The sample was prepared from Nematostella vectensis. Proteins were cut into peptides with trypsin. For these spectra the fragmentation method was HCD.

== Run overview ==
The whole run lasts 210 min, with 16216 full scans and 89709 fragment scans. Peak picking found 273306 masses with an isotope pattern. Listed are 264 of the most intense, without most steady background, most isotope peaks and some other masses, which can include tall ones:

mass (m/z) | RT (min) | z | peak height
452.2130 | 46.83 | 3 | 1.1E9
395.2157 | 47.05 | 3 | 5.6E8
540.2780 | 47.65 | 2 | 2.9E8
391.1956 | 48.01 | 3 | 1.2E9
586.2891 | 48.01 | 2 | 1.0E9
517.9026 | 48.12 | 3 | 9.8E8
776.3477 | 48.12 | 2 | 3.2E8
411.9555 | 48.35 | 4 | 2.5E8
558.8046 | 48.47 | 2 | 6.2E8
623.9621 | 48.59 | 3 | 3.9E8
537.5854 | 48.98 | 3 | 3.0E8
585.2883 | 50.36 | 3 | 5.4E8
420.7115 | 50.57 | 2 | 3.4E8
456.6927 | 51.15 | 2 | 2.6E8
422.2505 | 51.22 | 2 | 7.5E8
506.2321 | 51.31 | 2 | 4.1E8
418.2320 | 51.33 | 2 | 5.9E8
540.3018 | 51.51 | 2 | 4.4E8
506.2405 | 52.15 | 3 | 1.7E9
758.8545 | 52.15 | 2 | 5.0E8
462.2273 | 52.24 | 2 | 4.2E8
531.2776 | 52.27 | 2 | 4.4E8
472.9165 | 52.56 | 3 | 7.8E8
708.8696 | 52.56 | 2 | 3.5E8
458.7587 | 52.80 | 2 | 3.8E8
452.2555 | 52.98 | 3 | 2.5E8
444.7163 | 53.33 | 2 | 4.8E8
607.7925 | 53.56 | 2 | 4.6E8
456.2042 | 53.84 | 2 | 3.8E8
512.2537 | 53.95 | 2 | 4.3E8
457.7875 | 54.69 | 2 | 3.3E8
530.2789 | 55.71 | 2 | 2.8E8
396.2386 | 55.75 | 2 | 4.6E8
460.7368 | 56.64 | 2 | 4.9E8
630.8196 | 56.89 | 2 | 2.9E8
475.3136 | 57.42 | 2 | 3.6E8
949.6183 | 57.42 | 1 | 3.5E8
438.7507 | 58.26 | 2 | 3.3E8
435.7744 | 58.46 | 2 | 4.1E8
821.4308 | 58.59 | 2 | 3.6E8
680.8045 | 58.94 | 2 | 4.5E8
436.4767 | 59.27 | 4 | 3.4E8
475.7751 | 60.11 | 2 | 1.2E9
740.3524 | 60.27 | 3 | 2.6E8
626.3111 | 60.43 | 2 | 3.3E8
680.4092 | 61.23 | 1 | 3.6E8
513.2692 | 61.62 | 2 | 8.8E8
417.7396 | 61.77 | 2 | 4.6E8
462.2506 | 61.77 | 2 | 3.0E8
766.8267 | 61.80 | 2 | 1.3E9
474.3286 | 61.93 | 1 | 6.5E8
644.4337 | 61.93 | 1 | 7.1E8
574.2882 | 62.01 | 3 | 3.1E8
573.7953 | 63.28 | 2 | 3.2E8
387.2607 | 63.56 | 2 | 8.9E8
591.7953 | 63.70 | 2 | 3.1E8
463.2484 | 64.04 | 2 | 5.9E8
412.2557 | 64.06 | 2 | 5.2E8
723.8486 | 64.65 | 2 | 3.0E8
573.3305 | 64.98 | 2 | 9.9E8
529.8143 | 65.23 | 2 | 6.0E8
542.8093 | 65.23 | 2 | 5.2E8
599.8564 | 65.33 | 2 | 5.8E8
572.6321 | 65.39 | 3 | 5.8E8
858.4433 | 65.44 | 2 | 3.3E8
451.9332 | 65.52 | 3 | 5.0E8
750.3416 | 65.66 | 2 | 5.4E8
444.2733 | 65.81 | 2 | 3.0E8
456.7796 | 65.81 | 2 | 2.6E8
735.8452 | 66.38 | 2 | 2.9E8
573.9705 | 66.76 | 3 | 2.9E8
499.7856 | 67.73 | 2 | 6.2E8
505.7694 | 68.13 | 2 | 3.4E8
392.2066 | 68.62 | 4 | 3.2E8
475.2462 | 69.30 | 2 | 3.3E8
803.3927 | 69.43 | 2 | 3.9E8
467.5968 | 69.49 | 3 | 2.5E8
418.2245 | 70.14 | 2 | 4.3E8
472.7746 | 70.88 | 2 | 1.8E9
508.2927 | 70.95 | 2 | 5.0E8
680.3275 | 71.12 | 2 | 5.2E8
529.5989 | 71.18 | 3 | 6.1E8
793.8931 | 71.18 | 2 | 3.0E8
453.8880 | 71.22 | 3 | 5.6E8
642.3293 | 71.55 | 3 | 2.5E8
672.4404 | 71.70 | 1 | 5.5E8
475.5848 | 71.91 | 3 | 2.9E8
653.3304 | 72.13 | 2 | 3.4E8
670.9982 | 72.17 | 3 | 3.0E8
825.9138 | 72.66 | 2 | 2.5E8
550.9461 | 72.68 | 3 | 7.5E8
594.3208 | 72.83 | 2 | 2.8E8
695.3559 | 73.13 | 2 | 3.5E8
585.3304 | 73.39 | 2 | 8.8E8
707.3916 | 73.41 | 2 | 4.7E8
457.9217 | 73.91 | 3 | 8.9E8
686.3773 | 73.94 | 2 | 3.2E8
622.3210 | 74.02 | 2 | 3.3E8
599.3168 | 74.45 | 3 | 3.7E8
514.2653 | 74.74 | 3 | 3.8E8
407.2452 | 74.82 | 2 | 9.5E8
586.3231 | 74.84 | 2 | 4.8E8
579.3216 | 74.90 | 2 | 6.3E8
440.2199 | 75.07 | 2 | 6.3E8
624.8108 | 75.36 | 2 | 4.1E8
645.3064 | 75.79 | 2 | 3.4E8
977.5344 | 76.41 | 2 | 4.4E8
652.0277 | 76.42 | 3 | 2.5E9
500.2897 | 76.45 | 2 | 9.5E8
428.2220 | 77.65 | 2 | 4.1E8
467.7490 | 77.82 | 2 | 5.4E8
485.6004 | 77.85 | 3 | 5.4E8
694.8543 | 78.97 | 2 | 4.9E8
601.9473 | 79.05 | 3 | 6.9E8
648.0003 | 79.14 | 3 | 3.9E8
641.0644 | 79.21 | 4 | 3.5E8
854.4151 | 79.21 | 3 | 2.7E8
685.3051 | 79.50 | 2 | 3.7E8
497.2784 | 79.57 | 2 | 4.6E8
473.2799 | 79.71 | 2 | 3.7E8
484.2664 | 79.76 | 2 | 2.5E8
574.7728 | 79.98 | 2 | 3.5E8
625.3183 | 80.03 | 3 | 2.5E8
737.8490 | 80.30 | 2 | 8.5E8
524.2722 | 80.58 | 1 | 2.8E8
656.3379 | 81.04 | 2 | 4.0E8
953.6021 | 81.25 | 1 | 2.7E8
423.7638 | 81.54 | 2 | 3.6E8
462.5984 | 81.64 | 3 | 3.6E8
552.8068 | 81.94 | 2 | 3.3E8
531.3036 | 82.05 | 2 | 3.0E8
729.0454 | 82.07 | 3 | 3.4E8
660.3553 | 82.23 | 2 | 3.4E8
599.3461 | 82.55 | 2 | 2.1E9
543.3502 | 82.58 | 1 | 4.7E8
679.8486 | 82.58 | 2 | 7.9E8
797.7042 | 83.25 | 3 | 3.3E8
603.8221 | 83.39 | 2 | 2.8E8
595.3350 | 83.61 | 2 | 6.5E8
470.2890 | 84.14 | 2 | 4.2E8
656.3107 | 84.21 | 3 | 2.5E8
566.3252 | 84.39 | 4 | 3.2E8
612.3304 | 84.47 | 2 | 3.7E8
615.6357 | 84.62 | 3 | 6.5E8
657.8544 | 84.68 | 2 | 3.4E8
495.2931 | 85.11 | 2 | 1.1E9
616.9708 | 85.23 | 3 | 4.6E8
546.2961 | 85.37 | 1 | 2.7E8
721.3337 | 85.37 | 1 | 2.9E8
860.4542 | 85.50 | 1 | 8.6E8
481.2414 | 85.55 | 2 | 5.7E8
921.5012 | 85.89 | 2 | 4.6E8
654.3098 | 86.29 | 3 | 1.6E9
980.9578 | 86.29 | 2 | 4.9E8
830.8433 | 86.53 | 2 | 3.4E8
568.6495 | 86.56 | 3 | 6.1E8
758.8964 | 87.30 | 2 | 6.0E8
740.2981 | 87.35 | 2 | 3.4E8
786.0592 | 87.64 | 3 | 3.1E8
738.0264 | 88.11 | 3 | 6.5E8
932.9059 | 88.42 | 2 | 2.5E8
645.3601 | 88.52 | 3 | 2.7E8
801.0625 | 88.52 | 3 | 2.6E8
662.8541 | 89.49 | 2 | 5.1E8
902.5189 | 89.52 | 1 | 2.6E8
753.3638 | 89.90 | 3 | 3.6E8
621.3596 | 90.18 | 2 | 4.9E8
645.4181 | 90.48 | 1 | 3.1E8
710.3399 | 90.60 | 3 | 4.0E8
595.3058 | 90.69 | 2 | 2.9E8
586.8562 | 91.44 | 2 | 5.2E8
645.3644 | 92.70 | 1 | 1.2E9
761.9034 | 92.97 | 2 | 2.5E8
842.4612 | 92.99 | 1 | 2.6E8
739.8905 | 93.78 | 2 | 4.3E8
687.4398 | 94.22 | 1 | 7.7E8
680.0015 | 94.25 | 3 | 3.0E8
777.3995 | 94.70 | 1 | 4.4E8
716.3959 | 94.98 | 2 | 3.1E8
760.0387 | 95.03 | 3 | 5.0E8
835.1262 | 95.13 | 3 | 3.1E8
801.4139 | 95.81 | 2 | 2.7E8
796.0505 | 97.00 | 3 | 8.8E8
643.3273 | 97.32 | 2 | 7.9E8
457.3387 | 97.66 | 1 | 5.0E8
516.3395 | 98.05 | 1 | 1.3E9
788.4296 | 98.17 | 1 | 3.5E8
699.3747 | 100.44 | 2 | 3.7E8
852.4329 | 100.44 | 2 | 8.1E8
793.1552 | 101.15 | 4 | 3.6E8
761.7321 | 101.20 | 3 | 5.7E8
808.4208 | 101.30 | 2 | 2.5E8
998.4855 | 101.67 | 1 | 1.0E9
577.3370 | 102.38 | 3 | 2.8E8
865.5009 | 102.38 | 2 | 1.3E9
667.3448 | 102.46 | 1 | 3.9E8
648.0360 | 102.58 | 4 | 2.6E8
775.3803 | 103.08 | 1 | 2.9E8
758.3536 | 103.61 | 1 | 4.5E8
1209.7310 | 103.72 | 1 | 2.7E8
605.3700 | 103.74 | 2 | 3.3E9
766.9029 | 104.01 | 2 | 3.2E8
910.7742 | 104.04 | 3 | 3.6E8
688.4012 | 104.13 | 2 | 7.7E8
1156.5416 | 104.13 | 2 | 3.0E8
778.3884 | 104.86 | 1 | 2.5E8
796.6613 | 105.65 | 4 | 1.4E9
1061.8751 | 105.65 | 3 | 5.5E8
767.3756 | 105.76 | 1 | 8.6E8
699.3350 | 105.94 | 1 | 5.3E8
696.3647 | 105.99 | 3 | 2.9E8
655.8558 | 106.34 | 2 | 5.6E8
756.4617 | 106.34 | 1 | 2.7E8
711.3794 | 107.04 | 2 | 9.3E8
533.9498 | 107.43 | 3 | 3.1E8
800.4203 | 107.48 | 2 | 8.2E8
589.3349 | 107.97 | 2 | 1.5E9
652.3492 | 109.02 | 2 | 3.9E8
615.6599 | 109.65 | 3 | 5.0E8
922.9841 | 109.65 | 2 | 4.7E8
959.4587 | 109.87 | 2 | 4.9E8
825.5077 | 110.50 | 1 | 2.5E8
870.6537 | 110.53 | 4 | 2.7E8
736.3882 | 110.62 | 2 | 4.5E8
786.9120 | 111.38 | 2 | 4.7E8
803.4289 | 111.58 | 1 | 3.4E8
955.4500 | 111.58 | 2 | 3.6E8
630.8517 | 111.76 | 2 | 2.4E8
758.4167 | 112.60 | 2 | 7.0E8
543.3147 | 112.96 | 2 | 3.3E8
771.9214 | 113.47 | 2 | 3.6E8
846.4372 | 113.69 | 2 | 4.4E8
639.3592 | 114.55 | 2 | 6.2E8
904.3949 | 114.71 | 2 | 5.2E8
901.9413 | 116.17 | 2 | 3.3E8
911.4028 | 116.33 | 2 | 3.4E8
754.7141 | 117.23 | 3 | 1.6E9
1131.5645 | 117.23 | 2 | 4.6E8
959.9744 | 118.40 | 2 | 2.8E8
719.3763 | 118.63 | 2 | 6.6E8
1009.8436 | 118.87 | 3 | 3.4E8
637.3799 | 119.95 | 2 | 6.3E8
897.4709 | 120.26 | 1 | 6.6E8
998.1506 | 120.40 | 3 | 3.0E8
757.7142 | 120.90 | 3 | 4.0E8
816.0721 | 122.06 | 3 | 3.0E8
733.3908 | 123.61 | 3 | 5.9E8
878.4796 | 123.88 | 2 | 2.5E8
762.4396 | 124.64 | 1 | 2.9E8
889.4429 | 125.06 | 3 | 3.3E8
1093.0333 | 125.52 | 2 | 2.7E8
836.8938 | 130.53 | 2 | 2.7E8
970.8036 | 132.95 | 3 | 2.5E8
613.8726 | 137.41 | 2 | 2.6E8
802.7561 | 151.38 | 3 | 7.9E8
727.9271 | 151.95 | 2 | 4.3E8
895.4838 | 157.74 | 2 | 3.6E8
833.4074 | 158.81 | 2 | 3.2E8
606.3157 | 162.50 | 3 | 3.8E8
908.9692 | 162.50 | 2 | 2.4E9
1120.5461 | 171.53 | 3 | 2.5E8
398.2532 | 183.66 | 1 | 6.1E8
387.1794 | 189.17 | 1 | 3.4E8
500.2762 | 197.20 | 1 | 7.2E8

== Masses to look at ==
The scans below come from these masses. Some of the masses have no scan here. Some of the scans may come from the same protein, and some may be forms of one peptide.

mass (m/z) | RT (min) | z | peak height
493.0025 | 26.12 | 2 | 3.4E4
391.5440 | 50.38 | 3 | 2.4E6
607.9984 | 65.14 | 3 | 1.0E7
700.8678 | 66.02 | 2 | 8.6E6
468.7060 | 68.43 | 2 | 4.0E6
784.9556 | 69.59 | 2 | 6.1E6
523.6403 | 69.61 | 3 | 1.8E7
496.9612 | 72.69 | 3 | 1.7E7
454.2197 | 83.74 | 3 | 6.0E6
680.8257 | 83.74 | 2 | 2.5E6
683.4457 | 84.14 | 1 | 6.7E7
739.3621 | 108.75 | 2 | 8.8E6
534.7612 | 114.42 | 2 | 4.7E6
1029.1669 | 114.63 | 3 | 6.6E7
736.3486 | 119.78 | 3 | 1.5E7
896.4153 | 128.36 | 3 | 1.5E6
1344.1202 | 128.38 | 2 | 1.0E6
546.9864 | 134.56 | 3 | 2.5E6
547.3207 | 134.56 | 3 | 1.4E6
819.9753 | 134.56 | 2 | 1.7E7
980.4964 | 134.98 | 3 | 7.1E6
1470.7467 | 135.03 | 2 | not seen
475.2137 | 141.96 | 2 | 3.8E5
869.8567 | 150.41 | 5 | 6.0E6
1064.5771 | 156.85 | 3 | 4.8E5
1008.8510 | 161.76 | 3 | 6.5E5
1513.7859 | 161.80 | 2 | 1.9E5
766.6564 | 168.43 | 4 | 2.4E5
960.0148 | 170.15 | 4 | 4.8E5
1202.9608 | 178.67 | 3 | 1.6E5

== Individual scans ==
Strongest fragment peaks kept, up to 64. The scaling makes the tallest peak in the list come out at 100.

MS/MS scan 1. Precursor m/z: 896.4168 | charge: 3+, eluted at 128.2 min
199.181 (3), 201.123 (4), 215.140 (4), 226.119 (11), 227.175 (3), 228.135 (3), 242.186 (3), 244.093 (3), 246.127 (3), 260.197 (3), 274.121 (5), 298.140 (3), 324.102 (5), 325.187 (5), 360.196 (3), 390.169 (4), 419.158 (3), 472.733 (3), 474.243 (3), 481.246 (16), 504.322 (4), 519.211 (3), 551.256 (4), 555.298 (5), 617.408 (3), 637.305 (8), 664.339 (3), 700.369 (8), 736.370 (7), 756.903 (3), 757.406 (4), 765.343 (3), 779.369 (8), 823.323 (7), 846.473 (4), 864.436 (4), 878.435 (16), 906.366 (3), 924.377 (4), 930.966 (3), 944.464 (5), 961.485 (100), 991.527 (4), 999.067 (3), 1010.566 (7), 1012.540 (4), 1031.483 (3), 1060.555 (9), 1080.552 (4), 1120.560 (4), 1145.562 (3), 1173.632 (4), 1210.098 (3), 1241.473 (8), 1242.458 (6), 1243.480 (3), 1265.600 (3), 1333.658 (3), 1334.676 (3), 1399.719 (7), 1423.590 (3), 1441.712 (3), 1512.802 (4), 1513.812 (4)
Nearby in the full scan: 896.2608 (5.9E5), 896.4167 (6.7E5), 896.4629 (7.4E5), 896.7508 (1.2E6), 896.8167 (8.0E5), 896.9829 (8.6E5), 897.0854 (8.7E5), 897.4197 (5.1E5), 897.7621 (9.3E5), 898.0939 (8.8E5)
Peptide: YC[Carbamidomethyl]VGDDITMADLC[Carbamidomethyl]LVPQVYNANR
Match confidence: confident
Next best: nothing close
From: Uncharacterized protein (NEMVEDRAFT_v1g186779, A7S7Y8)
Annotated peaks: 215.140 = int(IT), 226.119 = int(PQ), 228.135 = int(QV), 246.127 = int(LC[Carbamidomethyl]-CO), 274.121 = int(LC[Carbamidomethyl]), 324.102 = b2, 325.187 = int(VPQ), 360.196 = y3, 419.158 = int(TMAD), 472.733 = y8-NH3^2+, 474.243 = y4, 481.246 = y8^2+, 637.305 = y5, 736.370 = y6, 823.323 = b7, 864.436 = y7, 906.366 = b8-H2O, 924.377 = b8, 944.464 = y8-NH3, 961.485 = y8, 1060.555 = y9, 1173.632 = y10, 1241.473 = b11, 1333.658 = y11

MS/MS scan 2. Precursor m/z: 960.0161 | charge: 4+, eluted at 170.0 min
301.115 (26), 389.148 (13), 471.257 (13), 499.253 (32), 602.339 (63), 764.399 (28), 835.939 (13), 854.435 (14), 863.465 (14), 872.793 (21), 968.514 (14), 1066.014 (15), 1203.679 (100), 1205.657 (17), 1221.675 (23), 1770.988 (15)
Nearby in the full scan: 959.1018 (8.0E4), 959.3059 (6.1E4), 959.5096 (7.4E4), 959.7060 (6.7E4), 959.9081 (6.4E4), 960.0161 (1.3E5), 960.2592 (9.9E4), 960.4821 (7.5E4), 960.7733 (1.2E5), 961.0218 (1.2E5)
Peptide: LSHANAAVVLSAIKVLMKYMEMMTPSTGFVQNILK as its M+1 isotope
Match confidence: tentative
Next best: nothing close
From: AP complex subunit beta (NEMVEDRAFT_v1g190491, A7SJK8), if the peptide is right
Annotated peaks: 602.339 = y11^2+, 764.399 = b8, 863.465 = b9, 1203.679 = y11

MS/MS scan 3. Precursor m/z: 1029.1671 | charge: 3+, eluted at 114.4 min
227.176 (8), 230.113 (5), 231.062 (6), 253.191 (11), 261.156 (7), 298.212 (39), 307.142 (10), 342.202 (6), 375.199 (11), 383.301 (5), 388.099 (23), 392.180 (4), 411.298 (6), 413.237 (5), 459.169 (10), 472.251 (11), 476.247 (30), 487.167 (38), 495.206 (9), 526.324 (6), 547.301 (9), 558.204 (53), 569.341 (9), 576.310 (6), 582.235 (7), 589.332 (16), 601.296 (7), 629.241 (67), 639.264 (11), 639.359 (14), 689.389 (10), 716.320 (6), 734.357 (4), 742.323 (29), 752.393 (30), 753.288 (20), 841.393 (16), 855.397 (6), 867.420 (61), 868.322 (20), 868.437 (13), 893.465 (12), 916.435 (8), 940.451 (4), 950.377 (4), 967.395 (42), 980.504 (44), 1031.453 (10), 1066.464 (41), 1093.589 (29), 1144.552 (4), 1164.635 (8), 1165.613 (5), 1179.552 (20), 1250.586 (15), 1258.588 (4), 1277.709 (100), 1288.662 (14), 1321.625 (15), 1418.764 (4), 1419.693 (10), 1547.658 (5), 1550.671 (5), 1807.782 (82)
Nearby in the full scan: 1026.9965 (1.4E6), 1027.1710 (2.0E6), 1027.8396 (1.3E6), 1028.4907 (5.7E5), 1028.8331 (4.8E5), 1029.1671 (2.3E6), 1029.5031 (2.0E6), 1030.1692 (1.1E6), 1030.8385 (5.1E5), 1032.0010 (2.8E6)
Peptide: KYPNKYESIISTLC[Carbamidomethyl]ENLDSLDEPEAR as its M+1 isotope
Match confidence: fairly confident
Next best: nothing close
From: AP complex subunit beta (NEMVEDRAFT_v1g190491, A7SJK8)
Annotated peaks: 375.199 = y3, 472.251 = y4, 601.296 = y5, 716.320 = y6, 916.435 = y8, 1031.453 = y9, 1144.552 = y10, 1258.588 = y11, 1547.658 = y13

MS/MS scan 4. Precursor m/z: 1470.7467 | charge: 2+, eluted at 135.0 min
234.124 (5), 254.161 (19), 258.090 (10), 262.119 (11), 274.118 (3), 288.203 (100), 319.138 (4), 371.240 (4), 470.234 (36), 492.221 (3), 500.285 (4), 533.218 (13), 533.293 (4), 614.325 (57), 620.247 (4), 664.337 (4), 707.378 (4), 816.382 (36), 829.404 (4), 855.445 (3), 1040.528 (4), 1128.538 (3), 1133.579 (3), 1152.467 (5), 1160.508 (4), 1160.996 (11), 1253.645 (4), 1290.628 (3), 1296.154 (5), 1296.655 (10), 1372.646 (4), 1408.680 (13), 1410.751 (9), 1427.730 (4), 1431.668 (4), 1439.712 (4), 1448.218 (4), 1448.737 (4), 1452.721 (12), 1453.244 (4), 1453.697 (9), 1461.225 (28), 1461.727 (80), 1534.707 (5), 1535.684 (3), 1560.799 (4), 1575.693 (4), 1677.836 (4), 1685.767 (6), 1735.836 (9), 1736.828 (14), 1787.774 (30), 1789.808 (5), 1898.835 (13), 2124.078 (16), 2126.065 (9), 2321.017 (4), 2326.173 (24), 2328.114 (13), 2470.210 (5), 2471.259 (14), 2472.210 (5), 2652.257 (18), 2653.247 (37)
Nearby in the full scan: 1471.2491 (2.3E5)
Peptide: RPTDTQELVQQVLSLATQDSDNPDLR as its M+1 isotope
Match confidence: fairly confident
Next best: nothing close
From: AP complex subunit beta (NEMVEDRAFT_v1g190491, A7SJK8)
Annotated peaks: 254.161 = b2, 288.203 = y2, 470.234 = b4, 500.285 = y4, 614.325 = y5, 816.382 = y7, 1040.528 = b9, 1160.508 = y10, 1296.655 = b11, 1431.668 = y13, 1461.225 = p-H2O^2+, 1461.727 = p-NH3^2+, 2124.078 = b19, 2326.173 = b21, 2470.210 = y22, 2652.257 = b24, 2653.247 = b24 iso1

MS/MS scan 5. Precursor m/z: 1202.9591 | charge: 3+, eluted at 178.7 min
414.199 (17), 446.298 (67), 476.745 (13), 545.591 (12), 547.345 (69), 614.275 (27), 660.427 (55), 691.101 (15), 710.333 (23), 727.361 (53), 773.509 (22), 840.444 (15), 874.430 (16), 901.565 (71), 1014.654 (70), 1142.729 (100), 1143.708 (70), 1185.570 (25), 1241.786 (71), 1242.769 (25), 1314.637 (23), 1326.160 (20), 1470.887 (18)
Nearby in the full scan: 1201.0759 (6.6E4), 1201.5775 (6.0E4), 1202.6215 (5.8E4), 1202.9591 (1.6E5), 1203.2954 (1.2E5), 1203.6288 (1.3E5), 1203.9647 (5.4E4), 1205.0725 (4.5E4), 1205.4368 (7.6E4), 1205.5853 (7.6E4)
Peptide: IDNAAELLESFLEGFQDENTQVQLQLLTSIVK as its M+1 isotope
Match confidence: fairly confident
Next best: nothing close
From: AP complex subunit beta (NEMVEDRAFT_v1g190491, A7SJK8)
Annotated peaks: 414.199 = b4, 446.298 = y4, 547.345 = y5, 614.275 = b6, 660.427 = y6, 710.333 = b7-NH3, 727.361 = b7, 773.509 = y7, 840.444 = b8, 901.565 = y8, 1014.654 = y9, 1142.729 = y10, 1185.570 = b11-H2O, 1241.786 = y11, 1470.887 = y13

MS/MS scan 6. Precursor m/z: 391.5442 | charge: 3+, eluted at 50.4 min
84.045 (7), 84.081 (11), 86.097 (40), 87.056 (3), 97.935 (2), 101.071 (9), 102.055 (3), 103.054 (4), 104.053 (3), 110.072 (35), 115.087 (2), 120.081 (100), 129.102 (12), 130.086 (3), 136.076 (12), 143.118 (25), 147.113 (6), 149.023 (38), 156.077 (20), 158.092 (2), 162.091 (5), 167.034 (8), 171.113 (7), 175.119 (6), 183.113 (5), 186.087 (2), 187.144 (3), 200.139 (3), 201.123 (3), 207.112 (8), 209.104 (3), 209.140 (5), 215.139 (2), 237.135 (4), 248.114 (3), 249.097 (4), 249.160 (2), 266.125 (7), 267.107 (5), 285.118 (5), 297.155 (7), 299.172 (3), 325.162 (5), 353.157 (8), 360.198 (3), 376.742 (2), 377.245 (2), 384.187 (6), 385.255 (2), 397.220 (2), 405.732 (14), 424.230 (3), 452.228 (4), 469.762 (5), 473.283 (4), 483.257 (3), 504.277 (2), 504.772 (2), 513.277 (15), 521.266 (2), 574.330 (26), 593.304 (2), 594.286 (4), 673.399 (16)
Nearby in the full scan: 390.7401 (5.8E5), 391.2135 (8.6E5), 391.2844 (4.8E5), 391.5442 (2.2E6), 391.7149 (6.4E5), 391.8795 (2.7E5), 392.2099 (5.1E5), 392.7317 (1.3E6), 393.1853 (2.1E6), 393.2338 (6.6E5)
Peptide: FSGAHVTINAR
Match confidence: confident
Next best: nothing close
From: Drebrin-like protein (NEMVEDRAFT_v1g137751, A7SYD1)
Annotated peaks: 86.097 = imm L/I, 87.056 = imm N, 110.072 = imm H, 120.081 = imm F, 158.092 = y1-NH3, 175.119 = y1, 183.113 = int(VT-H2O), 186.087 = int(NA), 187.144 = int(TI-CO), 201.123 = int(VT), 207.112 = a2, 209.104 = int(AH), 209.140 = int(HV-CO), 215.139 = int(TI), 237.135 = int(HV), 266.125 = int(GAH), 299.172 = int(INA), 353.157 = int(SGAH), 360.198 = y3, 397.220 = y7-NH3^2+, 405.732 = y7^2+, 469.762 = y9^2+, 473.283 = y4, 504.277 = y10-H2O^2+, 513.277 = y10^2+, 574.330 = y5, 673.399 = y6

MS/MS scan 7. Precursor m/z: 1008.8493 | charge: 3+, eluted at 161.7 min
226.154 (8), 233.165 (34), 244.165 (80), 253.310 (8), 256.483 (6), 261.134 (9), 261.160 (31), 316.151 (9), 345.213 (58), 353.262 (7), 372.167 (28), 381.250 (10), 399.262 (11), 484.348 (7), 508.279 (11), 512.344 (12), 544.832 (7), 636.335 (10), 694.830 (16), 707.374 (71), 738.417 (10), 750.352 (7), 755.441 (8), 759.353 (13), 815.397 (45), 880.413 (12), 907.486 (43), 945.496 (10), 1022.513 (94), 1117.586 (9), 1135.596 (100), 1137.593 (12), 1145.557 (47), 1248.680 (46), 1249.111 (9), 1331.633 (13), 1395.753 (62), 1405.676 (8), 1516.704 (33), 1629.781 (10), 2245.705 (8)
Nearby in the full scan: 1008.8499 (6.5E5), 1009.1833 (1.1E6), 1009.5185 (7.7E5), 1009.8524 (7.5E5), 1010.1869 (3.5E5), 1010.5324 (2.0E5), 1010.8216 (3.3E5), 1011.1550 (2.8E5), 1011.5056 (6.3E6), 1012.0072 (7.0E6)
Peptide: LLTALNEC[Carbamidomethyl]TEWGQIFILDSLAQYTPK
Match confidence: confident
Next best: nothing close
From: AP complex subunit beta (NEMVEDRAFT_v1g190491, A7SJK8)
Annotated peaks: 226.154 = y2-H2O, 233.165 = int(IF-CO), 244.165 = y2, 261.160 = int(IF), 316.151 = int(LDS), 345.213 = y3, 372.167 = int(WGQ), 381.250 = b4-H2O, 399.262 = b4, 484.348 = a5, 508.279 = y4, 512.344 = b5, 636.335 = y5, 707.374 = y6, 755.441 = b7, 907.486 = y8, 1022.513 = y9, 1117.586 = y10-H2O, 1135.596 = y10, 1145.557 = b10, 1248.680 = y11, 1331.633 = b11, 1395.753 = y12, 1516.704 = b13, 1629.781 = b14

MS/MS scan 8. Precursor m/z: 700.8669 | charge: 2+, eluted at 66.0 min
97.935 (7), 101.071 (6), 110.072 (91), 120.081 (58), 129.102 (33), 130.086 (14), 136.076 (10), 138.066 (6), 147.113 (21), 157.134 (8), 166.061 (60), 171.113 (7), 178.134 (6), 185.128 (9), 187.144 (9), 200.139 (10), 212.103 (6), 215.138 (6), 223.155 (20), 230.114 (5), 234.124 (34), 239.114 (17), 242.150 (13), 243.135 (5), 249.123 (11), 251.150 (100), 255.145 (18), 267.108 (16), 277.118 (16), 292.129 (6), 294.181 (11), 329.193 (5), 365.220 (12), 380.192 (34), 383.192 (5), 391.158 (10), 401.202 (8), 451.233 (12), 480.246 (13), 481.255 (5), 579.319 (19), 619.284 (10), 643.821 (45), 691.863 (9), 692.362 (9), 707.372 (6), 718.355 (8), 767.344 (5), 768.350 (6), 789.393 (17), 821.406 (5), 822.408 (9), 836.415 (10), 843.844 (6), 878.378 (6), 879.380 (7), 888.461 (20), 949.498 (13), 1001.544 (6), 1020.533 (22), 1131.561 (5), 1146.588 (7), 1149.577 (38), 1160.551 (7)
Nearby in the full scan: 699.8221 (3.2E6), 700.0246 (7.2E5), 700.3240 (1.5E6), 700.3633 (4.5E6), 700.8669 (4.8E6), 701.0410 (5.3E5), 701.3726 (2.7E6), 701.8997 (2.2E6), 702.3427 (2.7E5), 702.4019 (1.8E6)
Peptide: IHEALEQVDAFK as its M+1 isotope
Match confidence: confident
Next best: nothing close
From: Uncharacterized protein (NEMVEDRAFT_v1g186779, A7S7Y8)
Annotated peaks: 101.071 = imm Q, 110.072 = imm H, 120.081 = imm F, 129.102 = y1-H2O, 130.086 = y1-NH3, 147.113 = y1, 157.134 = int(AL-CO), 185.128 = int(AL), 215.138 = int(LE-CO), 223.155 = a2, 239.114 = int(HE-CO), 243.135 = int(LE), 251.150 = b2, 267.108 = int(HE), 294.181 = y2, 365.220 = y3, 380.192 = b3, 451.233 = b4, 480.246 = y4, 643.821 = y11^2+, 707.372 = y6, 836.415 = y7, 949.498 = y8, 1020.533 = y9, 1131.561 = y10-H2O, 1149.577 = y10

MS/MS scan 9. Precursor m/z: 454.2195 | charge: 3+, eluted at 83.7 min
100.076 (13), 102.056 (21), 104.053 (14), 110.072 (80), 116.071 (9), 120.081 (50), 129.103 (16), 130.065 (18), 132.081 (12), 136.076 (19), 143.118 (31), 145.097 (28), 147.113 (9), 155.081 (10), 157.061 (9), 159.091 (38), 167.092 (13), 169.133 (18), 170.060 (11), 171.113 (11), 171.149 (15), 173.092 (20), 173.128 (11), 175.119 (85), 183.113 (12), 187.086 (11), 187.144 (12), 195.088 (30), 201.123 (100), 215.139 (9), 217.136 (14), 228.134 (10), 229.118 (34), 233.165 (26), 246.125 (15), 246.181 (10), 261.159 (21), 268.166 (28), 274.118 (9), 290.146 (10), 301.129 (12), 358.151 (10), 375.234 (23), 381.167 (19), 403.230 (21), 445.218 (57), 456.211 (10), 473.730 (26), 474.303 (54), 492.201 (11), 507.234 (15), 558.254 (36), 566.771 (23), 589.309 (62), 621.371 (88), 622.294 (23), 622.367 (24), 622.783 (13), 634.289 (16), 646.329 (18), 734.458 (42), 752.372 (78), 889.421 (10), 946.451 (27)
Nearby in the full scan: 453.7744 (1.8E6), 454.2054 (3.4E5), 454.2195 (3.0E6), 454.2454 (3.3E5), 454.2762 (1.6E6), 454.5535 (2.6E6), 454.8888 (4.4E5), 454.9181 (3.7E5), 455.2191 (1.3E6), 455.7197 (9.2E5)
Peptide: VEWGHYWIDR
Match confidence: confident
Next best: nothing close
From: Uncharacterized protein (NEMVEDRAFT_v1g186779, A7S7Y8)
Annotated peaks: 102.056 = imm E, 110.072 = imm H, 136.076 = imm Y, 159.091 = imm W, 167.092 = int(GH-CO), 175.119 = y1, 195.088 = int(GH), 201.123 = a2, 229.118 = b2, 290.146 = y2, 301.129 = int(HY), 358.151 = int(GHY), 381.167 = int(WGH), 403.230 = y3, 445.218 = y6^2+, 473.730 = y7^2+, 558.254 = y8-NH3^2+, 566.771 = y8^2+, 589.309 = y4, 622.783 = y9-NH3^2+, 752.372 = y5, 946.451 = y7
Probably mixed in: ATLFVLSR (2+), giving 173.092 = b2, 375.234 = y3, 474.303 = y4, 621.371 = y5, 734.458 = y6

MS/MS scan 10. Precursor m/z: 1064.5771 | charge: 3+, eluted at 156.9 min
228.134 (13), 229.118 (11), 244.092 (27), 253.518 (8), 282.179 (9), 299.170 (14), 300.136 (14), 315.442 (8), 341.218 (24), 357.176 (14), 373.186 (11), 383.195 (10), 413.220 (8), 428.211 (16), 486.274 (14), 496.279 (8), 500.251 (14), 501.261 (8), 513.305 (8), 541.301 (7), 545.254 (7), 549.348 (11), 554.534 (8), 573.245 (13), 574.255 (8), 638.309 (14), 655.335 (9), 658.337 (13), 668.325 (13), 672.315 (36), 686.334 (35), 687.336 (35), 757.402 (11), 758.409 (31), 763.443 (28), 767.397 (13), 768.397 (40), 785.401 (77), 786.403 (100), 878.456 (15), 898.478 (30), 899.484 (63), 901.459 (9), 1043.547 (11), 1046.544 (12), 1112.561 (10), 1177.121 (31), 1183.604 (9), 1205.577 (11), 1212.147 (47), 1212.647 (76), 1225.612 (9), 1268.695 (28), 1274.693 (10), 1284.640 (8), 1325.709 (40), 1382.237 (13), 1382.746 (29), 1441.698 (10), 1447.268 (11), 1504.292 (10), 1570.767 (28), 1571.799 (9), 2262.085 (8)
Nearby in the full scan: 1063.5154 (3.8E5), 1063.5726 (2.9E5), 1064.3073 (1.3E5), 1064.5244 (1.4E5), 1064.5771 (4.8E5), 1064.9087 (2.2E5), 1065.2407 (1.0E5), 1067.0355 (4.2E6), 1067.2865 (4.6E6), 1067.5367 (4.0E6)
Peptide: LANELNIAQVLAELKEYATEVDVDFVRK as its M+1 isotope
Match confidence: fairly confident
Next best: nothing close
From: AP complex subunit beta (NEMVEDRAFT_v1g190491, A7SJK8)
Annotated peaks: 299.170 = b3, 341.218 = int(LNI), 357.176 = int(NEL), 428.211 = b4, 513.305 = a5, 541.301 = b5, 549.348 = y4, 638.309 = b6-NH3, 655.335 = b6, 763.443 = y6, 878.456 = y7, 1212.147 = y21^2+, 1212.647 = y21^2+ iso1, 1268.695 = y22^2+, 1325.709 = y23^2+, 1382.237 = y24^2+, 1382.746 = y24^2+ iso1, 1570.767 = y13

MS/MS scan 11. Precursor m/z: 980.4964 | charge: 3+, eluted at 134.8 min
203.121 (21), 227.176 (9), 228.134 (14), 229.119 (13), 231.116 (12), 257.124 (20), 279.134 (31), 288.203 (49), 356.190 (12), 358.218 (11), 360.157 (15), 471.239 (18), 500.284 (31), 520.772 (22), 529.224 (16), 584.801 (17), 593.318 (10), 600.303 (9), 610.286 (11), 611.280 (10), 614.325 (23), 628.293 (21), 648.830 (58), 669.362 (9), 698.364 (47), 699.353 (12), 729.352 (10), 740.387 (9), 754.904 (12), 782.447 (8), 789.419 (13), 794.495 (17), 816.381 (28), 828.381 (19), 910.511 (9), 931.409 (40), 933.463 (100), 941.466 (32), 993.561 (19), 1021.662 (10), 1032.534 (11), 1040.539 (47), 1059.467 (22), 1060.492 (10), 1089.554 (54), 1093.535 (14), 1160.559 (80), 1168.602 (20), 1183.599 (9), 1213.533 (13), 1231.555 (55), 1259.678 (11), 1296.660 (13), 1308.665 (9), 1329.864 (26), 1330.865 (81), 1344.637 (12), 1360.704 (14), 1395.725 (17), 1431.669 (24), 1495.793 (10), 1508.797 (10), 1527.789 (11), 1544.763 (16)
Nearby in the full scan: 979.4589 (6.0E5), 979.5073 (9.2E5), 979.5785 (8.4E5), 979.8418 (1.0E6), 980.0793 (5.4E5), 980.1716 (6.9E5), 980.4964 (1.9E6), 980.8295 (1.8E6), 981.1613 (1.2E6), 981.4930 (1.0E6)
Peptide: RPTDTQELVQQVLSLATQDSDNPDLR
Match confidence: confident
Next best: nothing close
From: AP complex subunit beta (NEMVEDRAFT_v1g190491, A7SJK8)
Annotated peaks: 228.134 = int(VQ), 229.119 = int(DL), 257.124 = int(QQ), 288.203 = y2, 356.190 = int(VQQ), 471.239 = b8^2+, 500.284 = y4, 520.772 = b9^2+, 584.801 = b10^2+, 614.325 = y5, 648.830 = b11^2+, 698.364 = b12^2+, 699.353 = b6, 729.352 = y6, 754.904 = b13^2+, 789.419 = b14-H2O^2+, 816.381 = y7, 828.381 = b7, 931.409 = y8, 941.466 = b8, 1040.539 = b9, 1059.467 = y9, 1168.602 = b10, 1213.533 = y11-H2O, 1231.555 = y11, 1296.660 = b11, 1344.637 = y12, 1395.725 = b12, 1431.669 = y13, 1508.797 = b13, 1544.763 = y14

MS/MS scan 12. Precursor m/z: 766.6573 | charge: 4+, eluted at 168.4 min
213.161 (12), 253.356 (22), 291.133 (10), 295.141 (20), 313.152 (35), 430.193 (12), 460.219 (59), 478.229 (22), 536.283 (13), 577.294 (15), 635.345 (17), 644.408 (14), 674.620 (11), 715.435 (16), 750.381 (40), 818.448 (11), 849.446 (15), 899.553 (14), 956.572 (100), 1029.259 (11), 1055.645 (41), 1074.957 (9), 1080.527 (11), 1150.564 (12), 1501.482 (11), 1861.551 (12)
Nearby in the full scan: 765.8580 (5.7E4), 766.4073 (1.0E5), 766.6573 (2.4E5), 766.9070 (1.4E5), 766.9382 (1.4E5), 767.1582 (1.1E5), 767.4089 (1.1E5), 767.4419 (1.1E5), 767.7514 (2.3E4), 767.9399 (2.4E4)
Peptide: LANELNIAQVLAELKEYATEVDVDFVR as its M+1 isotope
Match confidence: tentative
Next best: nothing close
From: AP complex subunit beta (NEMVEDRAFT_v1g190491, A7SJK8), if the peptide is right
Annotated peaks: 536.283 = y4, 635.345 = y5, 750.381 = y6, 849.446 = y7, 1150.564 = y10

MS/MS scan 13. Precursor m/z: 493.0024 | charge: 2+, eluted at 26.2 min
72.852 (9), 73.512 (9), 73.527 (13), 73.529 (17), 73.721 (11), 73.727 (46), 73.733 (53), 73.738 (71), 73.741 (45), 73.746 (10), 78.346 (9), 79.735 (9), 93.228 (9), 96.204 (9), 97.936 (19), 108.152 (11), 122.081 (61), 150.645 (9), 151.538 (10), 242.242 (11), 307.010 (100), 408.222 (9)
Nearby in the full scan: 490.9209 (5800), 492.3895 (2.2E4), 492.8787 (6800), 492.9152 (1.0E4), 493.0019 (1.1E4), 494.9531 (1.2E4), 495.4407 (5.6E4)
Peptide: no confident match

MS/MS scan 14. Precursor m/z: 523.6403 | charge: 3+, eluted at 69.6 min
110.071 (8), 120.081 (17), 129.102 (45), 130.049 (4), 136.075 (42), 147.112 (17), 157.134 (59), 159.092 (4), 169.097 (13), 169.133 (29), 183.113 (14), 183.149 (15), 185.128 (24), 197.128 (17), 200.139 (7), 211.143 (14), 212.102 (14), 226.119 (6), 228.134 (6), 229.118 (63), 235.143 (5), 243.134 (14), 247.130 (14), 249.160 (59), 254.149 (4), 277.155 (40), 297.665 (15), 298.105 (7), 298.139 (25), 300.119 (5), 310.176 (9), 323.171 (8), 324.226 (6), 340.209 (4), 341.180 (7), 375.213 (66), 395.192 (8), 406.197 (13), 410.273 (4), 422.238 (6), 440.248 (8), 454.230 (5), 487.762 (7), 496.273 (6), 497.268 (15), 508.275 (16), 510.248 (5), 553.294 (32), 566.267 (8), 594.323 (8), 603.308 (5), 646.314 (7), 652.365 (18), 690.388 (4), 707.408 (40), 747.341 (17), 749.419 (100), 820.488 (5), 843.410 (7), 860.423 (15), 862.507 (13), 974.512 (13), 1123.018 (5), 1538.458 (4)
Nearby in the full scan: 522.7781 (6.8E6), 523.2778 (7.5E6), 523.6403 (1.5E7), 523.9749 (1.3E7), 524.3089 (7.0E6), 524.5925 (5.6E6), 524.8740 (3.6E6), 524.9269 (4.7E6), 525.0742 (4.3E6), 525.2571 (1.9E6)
Peptide: AKPAEPILPVGSVYK
Match confidence: confident
Next best: nothing close
From: Drebrin-like protein (NEMVEDRAFT_v1g137751, A7SYD1)
Annotated peaks: 129.102 = y1-H2O, 136.075 = imm Y, 147.112 = y1, 169.097 = int(PA), 169.133 = int(PV-CO), 183.113 = b2-NH3, 183.149 = int(PI-CO), 197.128 = int(PV), 200.139 = b2, 211.143 = int(PI), 254.149 = int(PVG), 277.155 = y5^2+, 297.665 = b6^2+, 298.139 = int(PAE), 310.176 = y2, 324.226 = int(PIL), 341.180 = int(PVGS), 375.213 = y7^2+, 395.192 = int(PAEP), 440.248 = int(PVGSV), 496.273 = y4, 497.268 = b5, 508.275 = int(PAEPI), 553.294 = y5, 594.323 = b6, 603.308 = int(PVGSVY), 652.365 = y6, 690.388 = b7-NH3, 707.408 = b7, 749.419 = y7, 820.488 = b8, 862.507 = y8

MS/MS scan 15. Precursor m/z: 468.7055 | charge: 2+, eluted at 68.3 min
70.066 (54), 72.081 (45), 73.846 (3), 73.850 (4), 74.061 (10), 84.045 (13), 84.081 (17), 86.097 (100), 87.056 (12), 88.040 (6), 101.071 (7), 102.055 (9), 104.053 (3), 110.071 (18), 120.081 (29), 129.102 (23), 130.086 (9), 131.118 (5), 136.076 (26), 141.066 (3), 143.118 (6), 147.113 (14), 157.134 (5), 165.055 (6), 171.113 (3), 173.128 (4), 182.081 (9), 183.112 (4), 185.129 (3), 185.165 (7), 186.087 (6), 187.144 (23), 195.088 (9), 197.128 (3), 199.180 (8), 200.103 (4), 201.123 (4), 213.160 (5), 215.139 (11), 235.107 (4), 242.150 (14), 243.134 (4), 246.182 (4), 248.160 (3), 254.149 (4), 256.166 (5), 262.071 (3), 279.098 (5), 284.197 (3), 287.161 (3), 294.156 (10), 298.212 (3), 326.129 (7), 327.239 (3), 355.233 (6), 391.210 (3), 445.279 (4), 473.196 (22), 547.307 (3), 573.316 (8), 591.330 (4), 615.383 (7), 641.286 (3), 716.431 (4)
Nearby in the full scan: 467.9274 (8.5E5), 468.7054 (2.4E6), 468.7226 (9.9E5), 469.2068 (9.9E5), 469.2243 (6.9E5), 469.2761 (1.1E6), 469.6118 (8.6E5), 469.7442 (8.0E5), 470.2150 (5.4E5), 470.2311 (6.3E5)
Peptide: HGMFPANY
Match confidence: tentative
Next best: nothing close
From: Drebrin-like protein (NEMVEDRAFT_v1g137751, A7SYD1), if the peptide is right
Annotated peaks: 70.066 = imm P, 87.056 = imm N, 104.053 = imm M, 110.071 = imm H, 120.081 = imm F, 136.076 = imm Y, 182.081 = y1, 195.088 = b2, 279.098 = y2-NH3, 326.129 = b3, 473.196 = b4, 641.286 = b6

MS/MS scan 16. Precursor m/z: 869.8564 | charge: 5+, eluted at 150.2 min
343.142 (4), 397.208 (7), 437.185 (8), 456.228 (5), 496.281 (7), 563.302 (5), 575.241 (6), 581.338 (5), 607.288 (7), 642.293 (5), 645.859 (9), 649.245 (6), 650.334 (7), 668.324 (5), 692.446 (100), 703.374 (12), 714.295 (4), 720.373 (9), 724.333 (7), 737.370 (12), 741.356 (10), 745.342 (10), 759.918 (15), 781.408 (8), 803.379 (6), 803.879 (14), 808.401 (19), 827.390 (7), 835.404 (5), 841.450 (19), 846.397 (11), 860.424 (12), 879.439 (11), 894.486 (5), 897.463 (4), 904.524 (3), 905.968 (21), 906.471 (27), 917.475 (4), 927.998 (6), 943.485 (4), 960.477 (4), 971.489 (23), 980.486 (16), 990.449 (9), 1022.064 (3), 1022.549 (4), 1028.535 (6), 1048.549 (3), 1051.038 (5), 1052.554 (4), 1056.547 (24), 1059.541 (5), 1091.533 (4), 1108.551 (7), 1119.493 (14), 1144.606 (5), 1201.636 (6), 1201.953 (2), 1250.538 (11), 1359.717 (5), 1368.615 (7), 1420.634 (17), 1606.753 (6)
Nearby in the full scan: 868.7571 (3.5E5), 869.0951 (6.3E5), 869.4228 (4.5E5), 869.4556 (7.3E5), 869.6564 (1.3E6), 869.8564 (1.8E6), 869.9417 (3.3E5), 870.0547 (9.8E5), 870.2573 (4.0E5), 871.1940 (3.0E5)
Peptide: MNPIGEVPTLIIDGHTLTQSIGIMEYLDETRPDPPLLPR as its M+3 isotope
Match confidence: fairly confident
Next best: nothing close
From: Uncharacterized protein (NEMVEDRAFT_v1g186779, A7S7Y8)
Annotated peaks: 343.142 = b3, 397.208 = int(PIGE), 456.228 = b4, 581.338 = y10^2+, 642.293 = b6, 645.859 = y11^2+, 692.446 = y6, 703.374 = y12^2+, 724.333 = b7-NH3, 741.356 = b7, 759.918 = y13^2+, 841.450 = y14^2+, 897.463 = y15-NH3^2+, 904.524 = y8, 905.968 = y15^2+, 906.471 = y15^2+ iso1, 943.485 = b18-NH3^2+, 971.489 = y16^2+, 1051.038 = b20-NH3^2+, 1052.554 = b10, 1056.547 = y18^2+, 1059.541 = b20^2+, 1144.606 = b22^2+

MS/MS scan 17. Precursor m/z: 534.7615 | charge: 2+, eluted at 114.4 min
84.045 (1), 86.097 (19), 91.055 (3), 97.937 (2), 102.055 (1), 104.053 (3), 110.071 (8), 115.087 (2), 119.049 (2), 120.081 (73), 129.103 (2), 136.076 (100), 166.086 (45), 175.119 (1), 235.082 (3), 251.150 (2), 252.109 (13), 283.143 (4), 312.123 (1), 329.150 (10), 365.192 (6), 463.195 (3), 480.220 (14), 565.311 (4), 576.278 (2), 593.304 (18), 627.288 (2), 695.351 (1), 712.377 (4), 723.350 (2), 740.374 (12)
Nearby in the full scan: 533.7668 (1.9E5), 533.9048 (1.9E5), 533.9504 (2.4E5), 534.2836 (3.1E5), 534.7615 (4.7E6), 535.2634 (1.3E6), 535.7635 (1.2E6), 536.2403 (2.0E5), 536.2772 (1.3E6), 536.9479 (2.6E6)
Peptide: NHLDIFYF
Match confidence: confident
Next best: nothing close
From: AP complex subunit beta (NEMVEDRAFT_v1g190491, A7SJK8)
Annotated peaks: 86.097 = imm L/I, 110.071 = imm H, 120.081 = imm F, 136.076 = imm Y, 166.086 = y1, 235.082 = b2-NH3, 251.150 = int(HL), 252.109 = b2, 329.150 = y2, 365.192 = b3, 463.195 = b4-NH3, 480.220 = b4, 565.311 = a5, 576.278 = b5-NH3, 593.304 = b5, 712.377 = a6, 723.350 = b6-NH3, 740.374 = b6

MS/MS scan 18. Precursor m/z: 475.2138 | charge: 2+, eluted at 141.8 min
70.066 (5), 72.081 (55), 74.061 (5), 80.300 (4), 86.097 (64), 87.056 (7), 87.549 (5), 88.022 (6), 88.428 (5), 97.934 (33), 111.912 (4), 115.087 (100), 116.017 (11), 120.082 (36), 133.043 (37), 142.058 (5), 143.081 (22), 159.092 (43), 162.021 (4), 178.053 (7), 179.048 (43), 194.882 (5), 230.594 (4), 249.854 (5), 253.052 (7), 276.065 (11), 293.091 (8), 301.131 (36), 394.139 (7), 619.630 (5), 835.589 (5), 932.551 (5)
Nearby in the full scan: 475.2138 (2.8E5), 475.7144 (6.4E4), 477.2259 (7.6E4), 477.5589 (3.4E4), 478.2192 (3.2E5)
Peptide: not identified

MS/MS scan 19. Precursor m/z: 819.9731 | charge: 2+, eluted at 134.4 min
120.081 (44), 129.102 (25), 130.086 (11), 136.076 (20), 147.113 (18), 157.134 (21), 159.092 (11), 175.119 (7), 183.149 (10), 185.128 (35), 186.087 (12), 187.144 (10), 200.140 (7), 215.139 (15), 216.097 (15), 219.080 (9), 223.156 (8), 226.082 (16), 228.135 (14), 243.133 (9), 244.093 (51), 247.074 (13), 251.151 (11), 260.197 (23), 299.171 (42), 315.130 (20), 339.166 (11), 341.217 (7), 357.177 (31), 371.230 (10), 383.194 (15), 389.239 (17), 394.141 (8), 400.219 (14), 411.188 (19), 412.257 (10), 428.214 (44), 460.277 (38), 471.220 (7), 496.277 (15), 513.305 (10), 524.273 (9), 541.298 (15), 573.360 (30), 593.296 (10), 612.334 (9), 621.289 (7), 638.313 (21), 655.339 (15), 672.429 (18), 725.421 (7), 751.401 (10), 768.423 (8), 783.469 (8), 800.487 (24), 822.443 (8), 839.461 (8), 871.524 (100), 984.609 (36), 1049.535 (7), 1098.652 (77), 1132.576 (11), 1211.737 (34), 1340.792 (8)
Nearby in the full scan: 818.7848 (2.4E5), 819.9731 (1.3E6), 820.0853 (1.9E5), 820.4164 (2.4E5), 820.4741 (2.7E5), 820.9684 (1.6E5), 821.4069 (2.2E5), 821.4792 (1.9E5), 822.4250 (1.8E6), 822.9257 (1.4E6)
Peptide: LANELNIAQVLAELK
Match confidence: confident
Next best: nothing close
From: AP complex subunit beta (NEMVEDRAFT_v1g190491, A7SJK8)
Annotated peaks: 129.102 = y1-H2O, 130.086 = y1-NH3, 147.113 = y1, 157.134 = a2, 185.128 = b2, 186.087 = int(AN), 200.140 = int(LN-CO), 215.139 = int(EL-CO), 216.097 = int(NE-CO), 226.082 = int(NE-H2O), 228.135 = int(LN), 243.133 = int(EL), 244.093 = int(NE), 260.197 = y2, 299.171 = b3, 315.130 = int(ANE), 339.166 = int(NEL-H2O), 341.217 = int(LNI), 357.177 = int(NEL), 371.230 = y3-H2O, 389.239 = y3, 400.219 = a4, 411.188 = b4-NH3, 412.257 = int(LNIA), 428.214 = b4, 460.277 = y4, 471.220 = int(NELN), 513.305 = a5, 524.273 = b5-NH3, 541.298 = b5, 573.360 = y5, 638.313 = b6-NH3, 655.339 = b6, 672.429 = y6, 751.401 = b7-NH3, 768.423 = b7, 800.487 = y7, 822.443 = b8-NH3, 839.461 = b8, 871.524 = y8, 984.609 = y9, 1098.652 = y10, 1211.737 = y11

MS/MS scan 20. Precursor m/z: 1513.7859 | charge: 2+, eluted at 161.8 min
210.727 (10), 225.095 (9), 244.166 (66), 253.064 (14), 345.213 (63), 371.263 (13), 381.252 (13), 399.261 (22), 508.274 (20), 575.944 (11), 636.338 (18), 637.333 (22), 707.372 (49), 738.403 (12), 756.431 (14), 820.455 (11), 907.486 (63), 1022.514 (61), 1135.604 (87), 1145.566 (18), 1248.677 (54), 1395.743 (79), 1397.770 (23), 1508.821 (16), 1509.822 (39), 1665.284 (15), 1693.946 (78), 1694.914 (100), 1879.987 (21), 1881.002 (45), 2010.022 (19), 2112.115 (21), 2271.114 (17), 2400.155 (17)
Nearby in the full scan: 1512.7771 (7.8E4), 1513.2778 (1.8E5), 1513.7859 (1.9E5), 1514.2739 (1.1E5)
Peptide: LLTALNEC[Carbamidomethyl]TEWGQ[Deamidated]IFILDSLAQYTPK as its M+1 isotope
Match confidence: fairly confident
Next best: nothing close
From: AP complex subunit beta (NEMVEDRAFT_v1g190491, A7SJK8)
Annotated peaks: 244.166 = y2, 345.213 = y3, 371.263 = a4, 381.252 = b4-H2O, 399.261 = b4, 508.274 = y4, 636.338 = y5, 707.372 = y6, 738.403 = b7-NH3, 820.455 = y7, 907.486 = y8, 1022.514 = y9, 1135.604 = y10, 1145.566 = b10, 1248.677 = y11, 1395.743 = y12, 1508.821 = y13, 1509.822 = y13 iso1, 1694.914 = y15, 1881.002 = y16, 2010.022 = y17, 2271.114 = y19, 2400.155 = y20

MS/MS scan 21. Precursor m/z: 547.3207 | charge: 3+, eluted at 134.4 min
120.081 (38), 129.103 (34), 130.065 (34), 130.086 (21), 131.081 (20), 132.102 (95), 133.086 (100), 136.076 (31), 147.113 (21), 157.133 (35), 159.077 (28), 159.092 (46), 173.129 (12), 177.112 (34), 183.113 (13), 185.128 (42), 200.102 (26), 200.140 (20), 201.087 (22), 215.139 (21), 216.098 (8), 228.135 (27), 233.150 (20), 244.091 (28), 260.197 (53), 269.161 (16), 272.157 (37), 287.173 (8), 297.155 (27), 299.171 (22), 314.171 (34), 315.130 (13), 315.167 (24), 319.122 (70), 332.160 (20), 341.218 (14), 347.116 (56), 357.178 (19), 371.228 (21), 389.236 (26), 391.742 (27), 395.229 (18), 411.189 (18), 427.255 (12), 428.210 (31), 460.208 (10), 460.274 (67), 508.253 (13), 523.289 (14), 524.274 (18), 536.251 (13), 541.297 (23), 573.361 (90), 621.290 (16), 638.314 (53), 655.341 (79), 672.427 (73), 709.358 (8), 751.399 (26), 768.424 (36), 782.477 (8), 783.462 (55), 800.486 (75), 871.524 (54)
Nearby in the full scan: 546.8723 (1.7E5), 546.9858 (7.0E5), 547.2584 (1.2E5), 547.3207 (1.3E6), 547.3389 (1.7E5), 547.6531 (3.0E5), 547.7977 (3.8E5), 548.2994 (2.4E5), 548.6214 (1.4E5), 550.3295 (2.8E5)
Peptide: LANELNIAQVLAELK as its M+1 isotope
Match confidence: confident
Next best: nothing close
From: AP complex subunit beta (NEMVEDRAFT_v1g190491, A7SJK8)
Annotated peaks: 129.103 = y1-H2O, 130.086 = y1-NH3, 147.113 = y1, 157.133 = a2, 185.128 = b2, 200.102 = int(AQ), 200.140 = int(LN-CO), 201.087 = int(AE), 216.098 = int(NE-CO), 228.135 = int(LN), 244.091 = int(NE), 260.197 = y2, 299.171 = b3, 314.171 = int(LAE), 315.130 = int(ANE), 341.218 = int(LNI), 357.178 = int(NEL), 371.228 = y3-H2O, 389.236 = y3, 391.742 = y7-H2O^2+, 411.189 = b4-NH3, 427.255 = y8-H2O^2+, 428.210 = b4, 460.274 = y4, 523.289 = b5-H2O, 524.274 = b5-NH3, 541.297 = b5, 573.361 = y5, 638.314 = b6-NH3, 655.341 = b6, 672.427 = y6, 751.399 = b7-NH3, 768.424 = b7, 782.477 = y7-H2O, 783.462 = y7-NH3, 800.486 = y7, 871.524 = y8

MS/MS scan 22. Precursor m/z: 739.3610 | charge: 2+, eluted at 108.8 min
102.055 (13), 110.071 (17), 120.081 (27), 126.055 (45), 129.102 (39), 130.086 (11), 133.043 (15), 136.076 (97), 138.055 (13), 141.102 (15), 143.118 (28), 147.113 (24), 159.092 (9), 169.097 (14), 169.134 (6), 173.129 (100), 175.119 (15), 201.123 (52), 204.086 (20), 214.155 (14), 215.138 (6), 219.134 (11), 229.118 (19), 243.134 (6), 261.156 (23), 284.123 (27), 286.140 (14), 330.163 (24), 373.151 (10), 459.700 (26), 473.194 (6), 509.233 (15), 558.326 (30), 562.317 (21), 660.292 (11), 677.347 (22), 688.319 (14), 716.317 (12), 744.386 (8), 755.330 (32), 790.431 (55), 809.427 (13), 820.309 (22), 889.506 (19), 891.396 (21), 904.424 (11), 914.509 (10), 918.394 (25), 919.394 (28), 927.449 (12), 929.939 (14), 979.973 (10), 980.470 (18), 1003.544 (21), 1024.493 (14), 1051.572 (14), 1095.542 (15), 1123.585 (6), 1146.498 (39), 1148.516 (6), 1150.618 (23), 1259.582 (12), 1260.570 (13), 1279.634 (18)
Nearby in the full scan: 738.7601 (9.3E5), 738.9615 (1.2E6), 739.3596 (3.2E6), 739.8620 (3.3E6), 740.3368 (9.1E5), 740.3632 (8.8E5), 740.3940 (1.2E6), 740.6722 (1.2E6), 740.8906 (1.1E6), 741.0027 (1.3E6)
Peptide: HGMFPANYVEIIS
Match confidence: confident
Next best: nothing close
From: Drebrin-like protein (NEMVEDRAFT_v1g137751, A7SYD1)
Annotated peaks: 102.055 = imm E, 110.071 = imm H, 120.081 = imm F, 136.076 = imm Y, 201.123 = y2-H2O, 219.134 = y2, 459.700 = b8^2+, 473.194 = b4, 509.233 = b9^2+, 755.330 = b7, 918.394 = b8, 919.394 = b8 iso1, 1146.498 = b10, 1259.582 = b11

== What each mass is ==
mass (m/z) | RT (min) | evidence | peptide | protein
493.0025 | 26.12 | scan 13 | no label | -
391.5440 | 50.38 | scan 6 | FSGAHVTINAR | Drebrin-like protein (A7SYD1)
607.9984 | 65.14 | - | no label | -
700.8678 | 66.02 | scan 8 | IHEALEQVDAFK as its M+1 isotope | Uncharacterized protein (A7S7Y8)
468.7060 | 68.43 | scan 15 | HGMFPANY (uncertain) | Drebrin-like protein (A7SYD1), if the peptide is right
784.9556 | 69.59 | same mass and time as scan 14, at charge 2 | AKPAEPILPVGSVYK | Drebrin-like protein (A7SYD1)
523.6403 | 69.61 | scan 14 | AKPAEPILPVGSVYK | Drebrin-like protein (A7SYD1)
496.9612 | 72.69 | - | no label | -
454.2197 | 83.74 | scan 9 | VEWGHYWIDR | Uncharacterized protein (A7S7Y8)
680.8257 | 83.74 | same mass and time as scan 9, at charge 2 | VEWGHYWIDR | Uncharacterized protein (A7S7Y8)
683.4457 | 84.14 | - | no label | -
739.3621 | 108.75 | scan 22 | HGMFPANYVEIIS | Drebrin-like protein (A7SYD1)
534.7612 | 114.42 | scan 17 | NHLDIFYF | AP complex subunit beta (A7SJK8)
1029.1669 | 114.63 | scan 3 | KYPNKYESIISTLC[Carbamidomethyl]ENLDSLDEPEAR as its M+1 isotope | AP complex subunit beta (A7SJK8)
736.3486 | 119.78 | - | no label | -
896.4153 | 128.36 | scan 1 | YC[Carbamidomethyl]VGDDITMADLC[Carbamidomethyl]LVPQVYNANR | Uncharacterized protein (A7S7Y8)
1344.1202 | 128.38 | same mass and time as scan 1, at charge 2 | YC[Carbamidomethyl]VGDDITMADLC[Carbamidomethyl]LVPQVYNANR | Uncharacterized protein (A7S7Y8)
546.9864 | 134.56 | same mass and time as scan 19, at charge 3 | LANELNIAQVLAELK | AP complex subunit beta (A7SJK8)
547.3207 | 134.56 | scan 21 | LANELNIAQVLAELK as its M+1 isotope | AP complex subunit beta (A7SJK8)
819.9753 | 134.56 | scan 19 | LANELNIAQVLAELK | AP complex subunit beta (A7SJK8)
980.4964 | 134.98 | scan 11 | RPTDTQELVQQVLSLATQDSDNPDLR | AP complex subunit beta (A7SJK8)
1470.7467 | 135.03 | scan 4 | RPTDTQELVQQVLSLATQDSDNPDLR as its M+1 isotope | AP complex subunit beta (A7SJK8)
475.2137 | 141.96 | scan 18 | no label | -
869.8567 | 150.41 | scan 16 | MNPIGEVPTLIIDGHTLTQSIGIMEYLDETRPDPPLLPR as its M+3 isotope | Uncharacterized protein (A7S7Y8)
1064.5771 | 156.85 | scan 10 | LANELNIAQVLAELKEYATEVDVDFVRK as its M+1 isotope | AP complex subunit beta (A7SJK8)
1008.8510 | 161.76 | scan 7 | LLTALNEC[Carbamidomethyl]TEWGQIFILDSLAQYTPK | AP complex subunit beta (A7SJK8)
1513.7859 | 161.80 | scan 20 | LLTALNEC[Carbamidomethyl]TEWGQ[Deamidated]IFILDSLAQYTPK as its M+1 isotope | AP complex subunit beta (A7SJK8)
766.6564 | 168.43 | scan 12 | LANELNIAQVLAELKEYATEVDVDFVR as its M+1 isotope (uncertain) | AP complex subunit beta (A7SJK8), if the peptide is right
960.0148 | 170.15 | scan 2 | LSHANAAVVLSAIKVLMKYMEMMTPSTGFVQNILK as its M+1 isotope (uncertain) | AP complex subunit beta (A7SJK8), if the peptide is right
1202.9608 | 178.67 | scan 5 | IDNAAELLESFLEGFQDENTQVQLQLLTSIVK as its M+1 isotope | AP complex subunit beta (A7SJK8)

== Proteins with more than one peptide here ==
- Scans 1, 8, 9 and 16: 4 peptides of Uncharacterized protein (NEMVEDRAFT_v1g186779, A7S7Y8). These scans cover residues 51-89, 127-136, 152-174 and 188-199 of its 215 residues.
- Scans 3, 4, 5, 7, 10, 11, 17, 19, 20 and 21: 7 peptides of AP complex subunit beta (NEMVEDRAFT_v1g190491, A7SJK8). These scans cover residues 208-233, 346-373, 421-446, 460-491, 496-521 and 811-818 of its 882 residues. Scans 2 and 12 may belong here too.
- Scans 6, 14 and 22: 3 peptides of Drebrin-like protein (NEMVEDRAFT_v1g137751, A7SYD1). These scans cover residues 62-72, 101-115 and 233-245 of its 245 residues. Scan 15 may belong here too.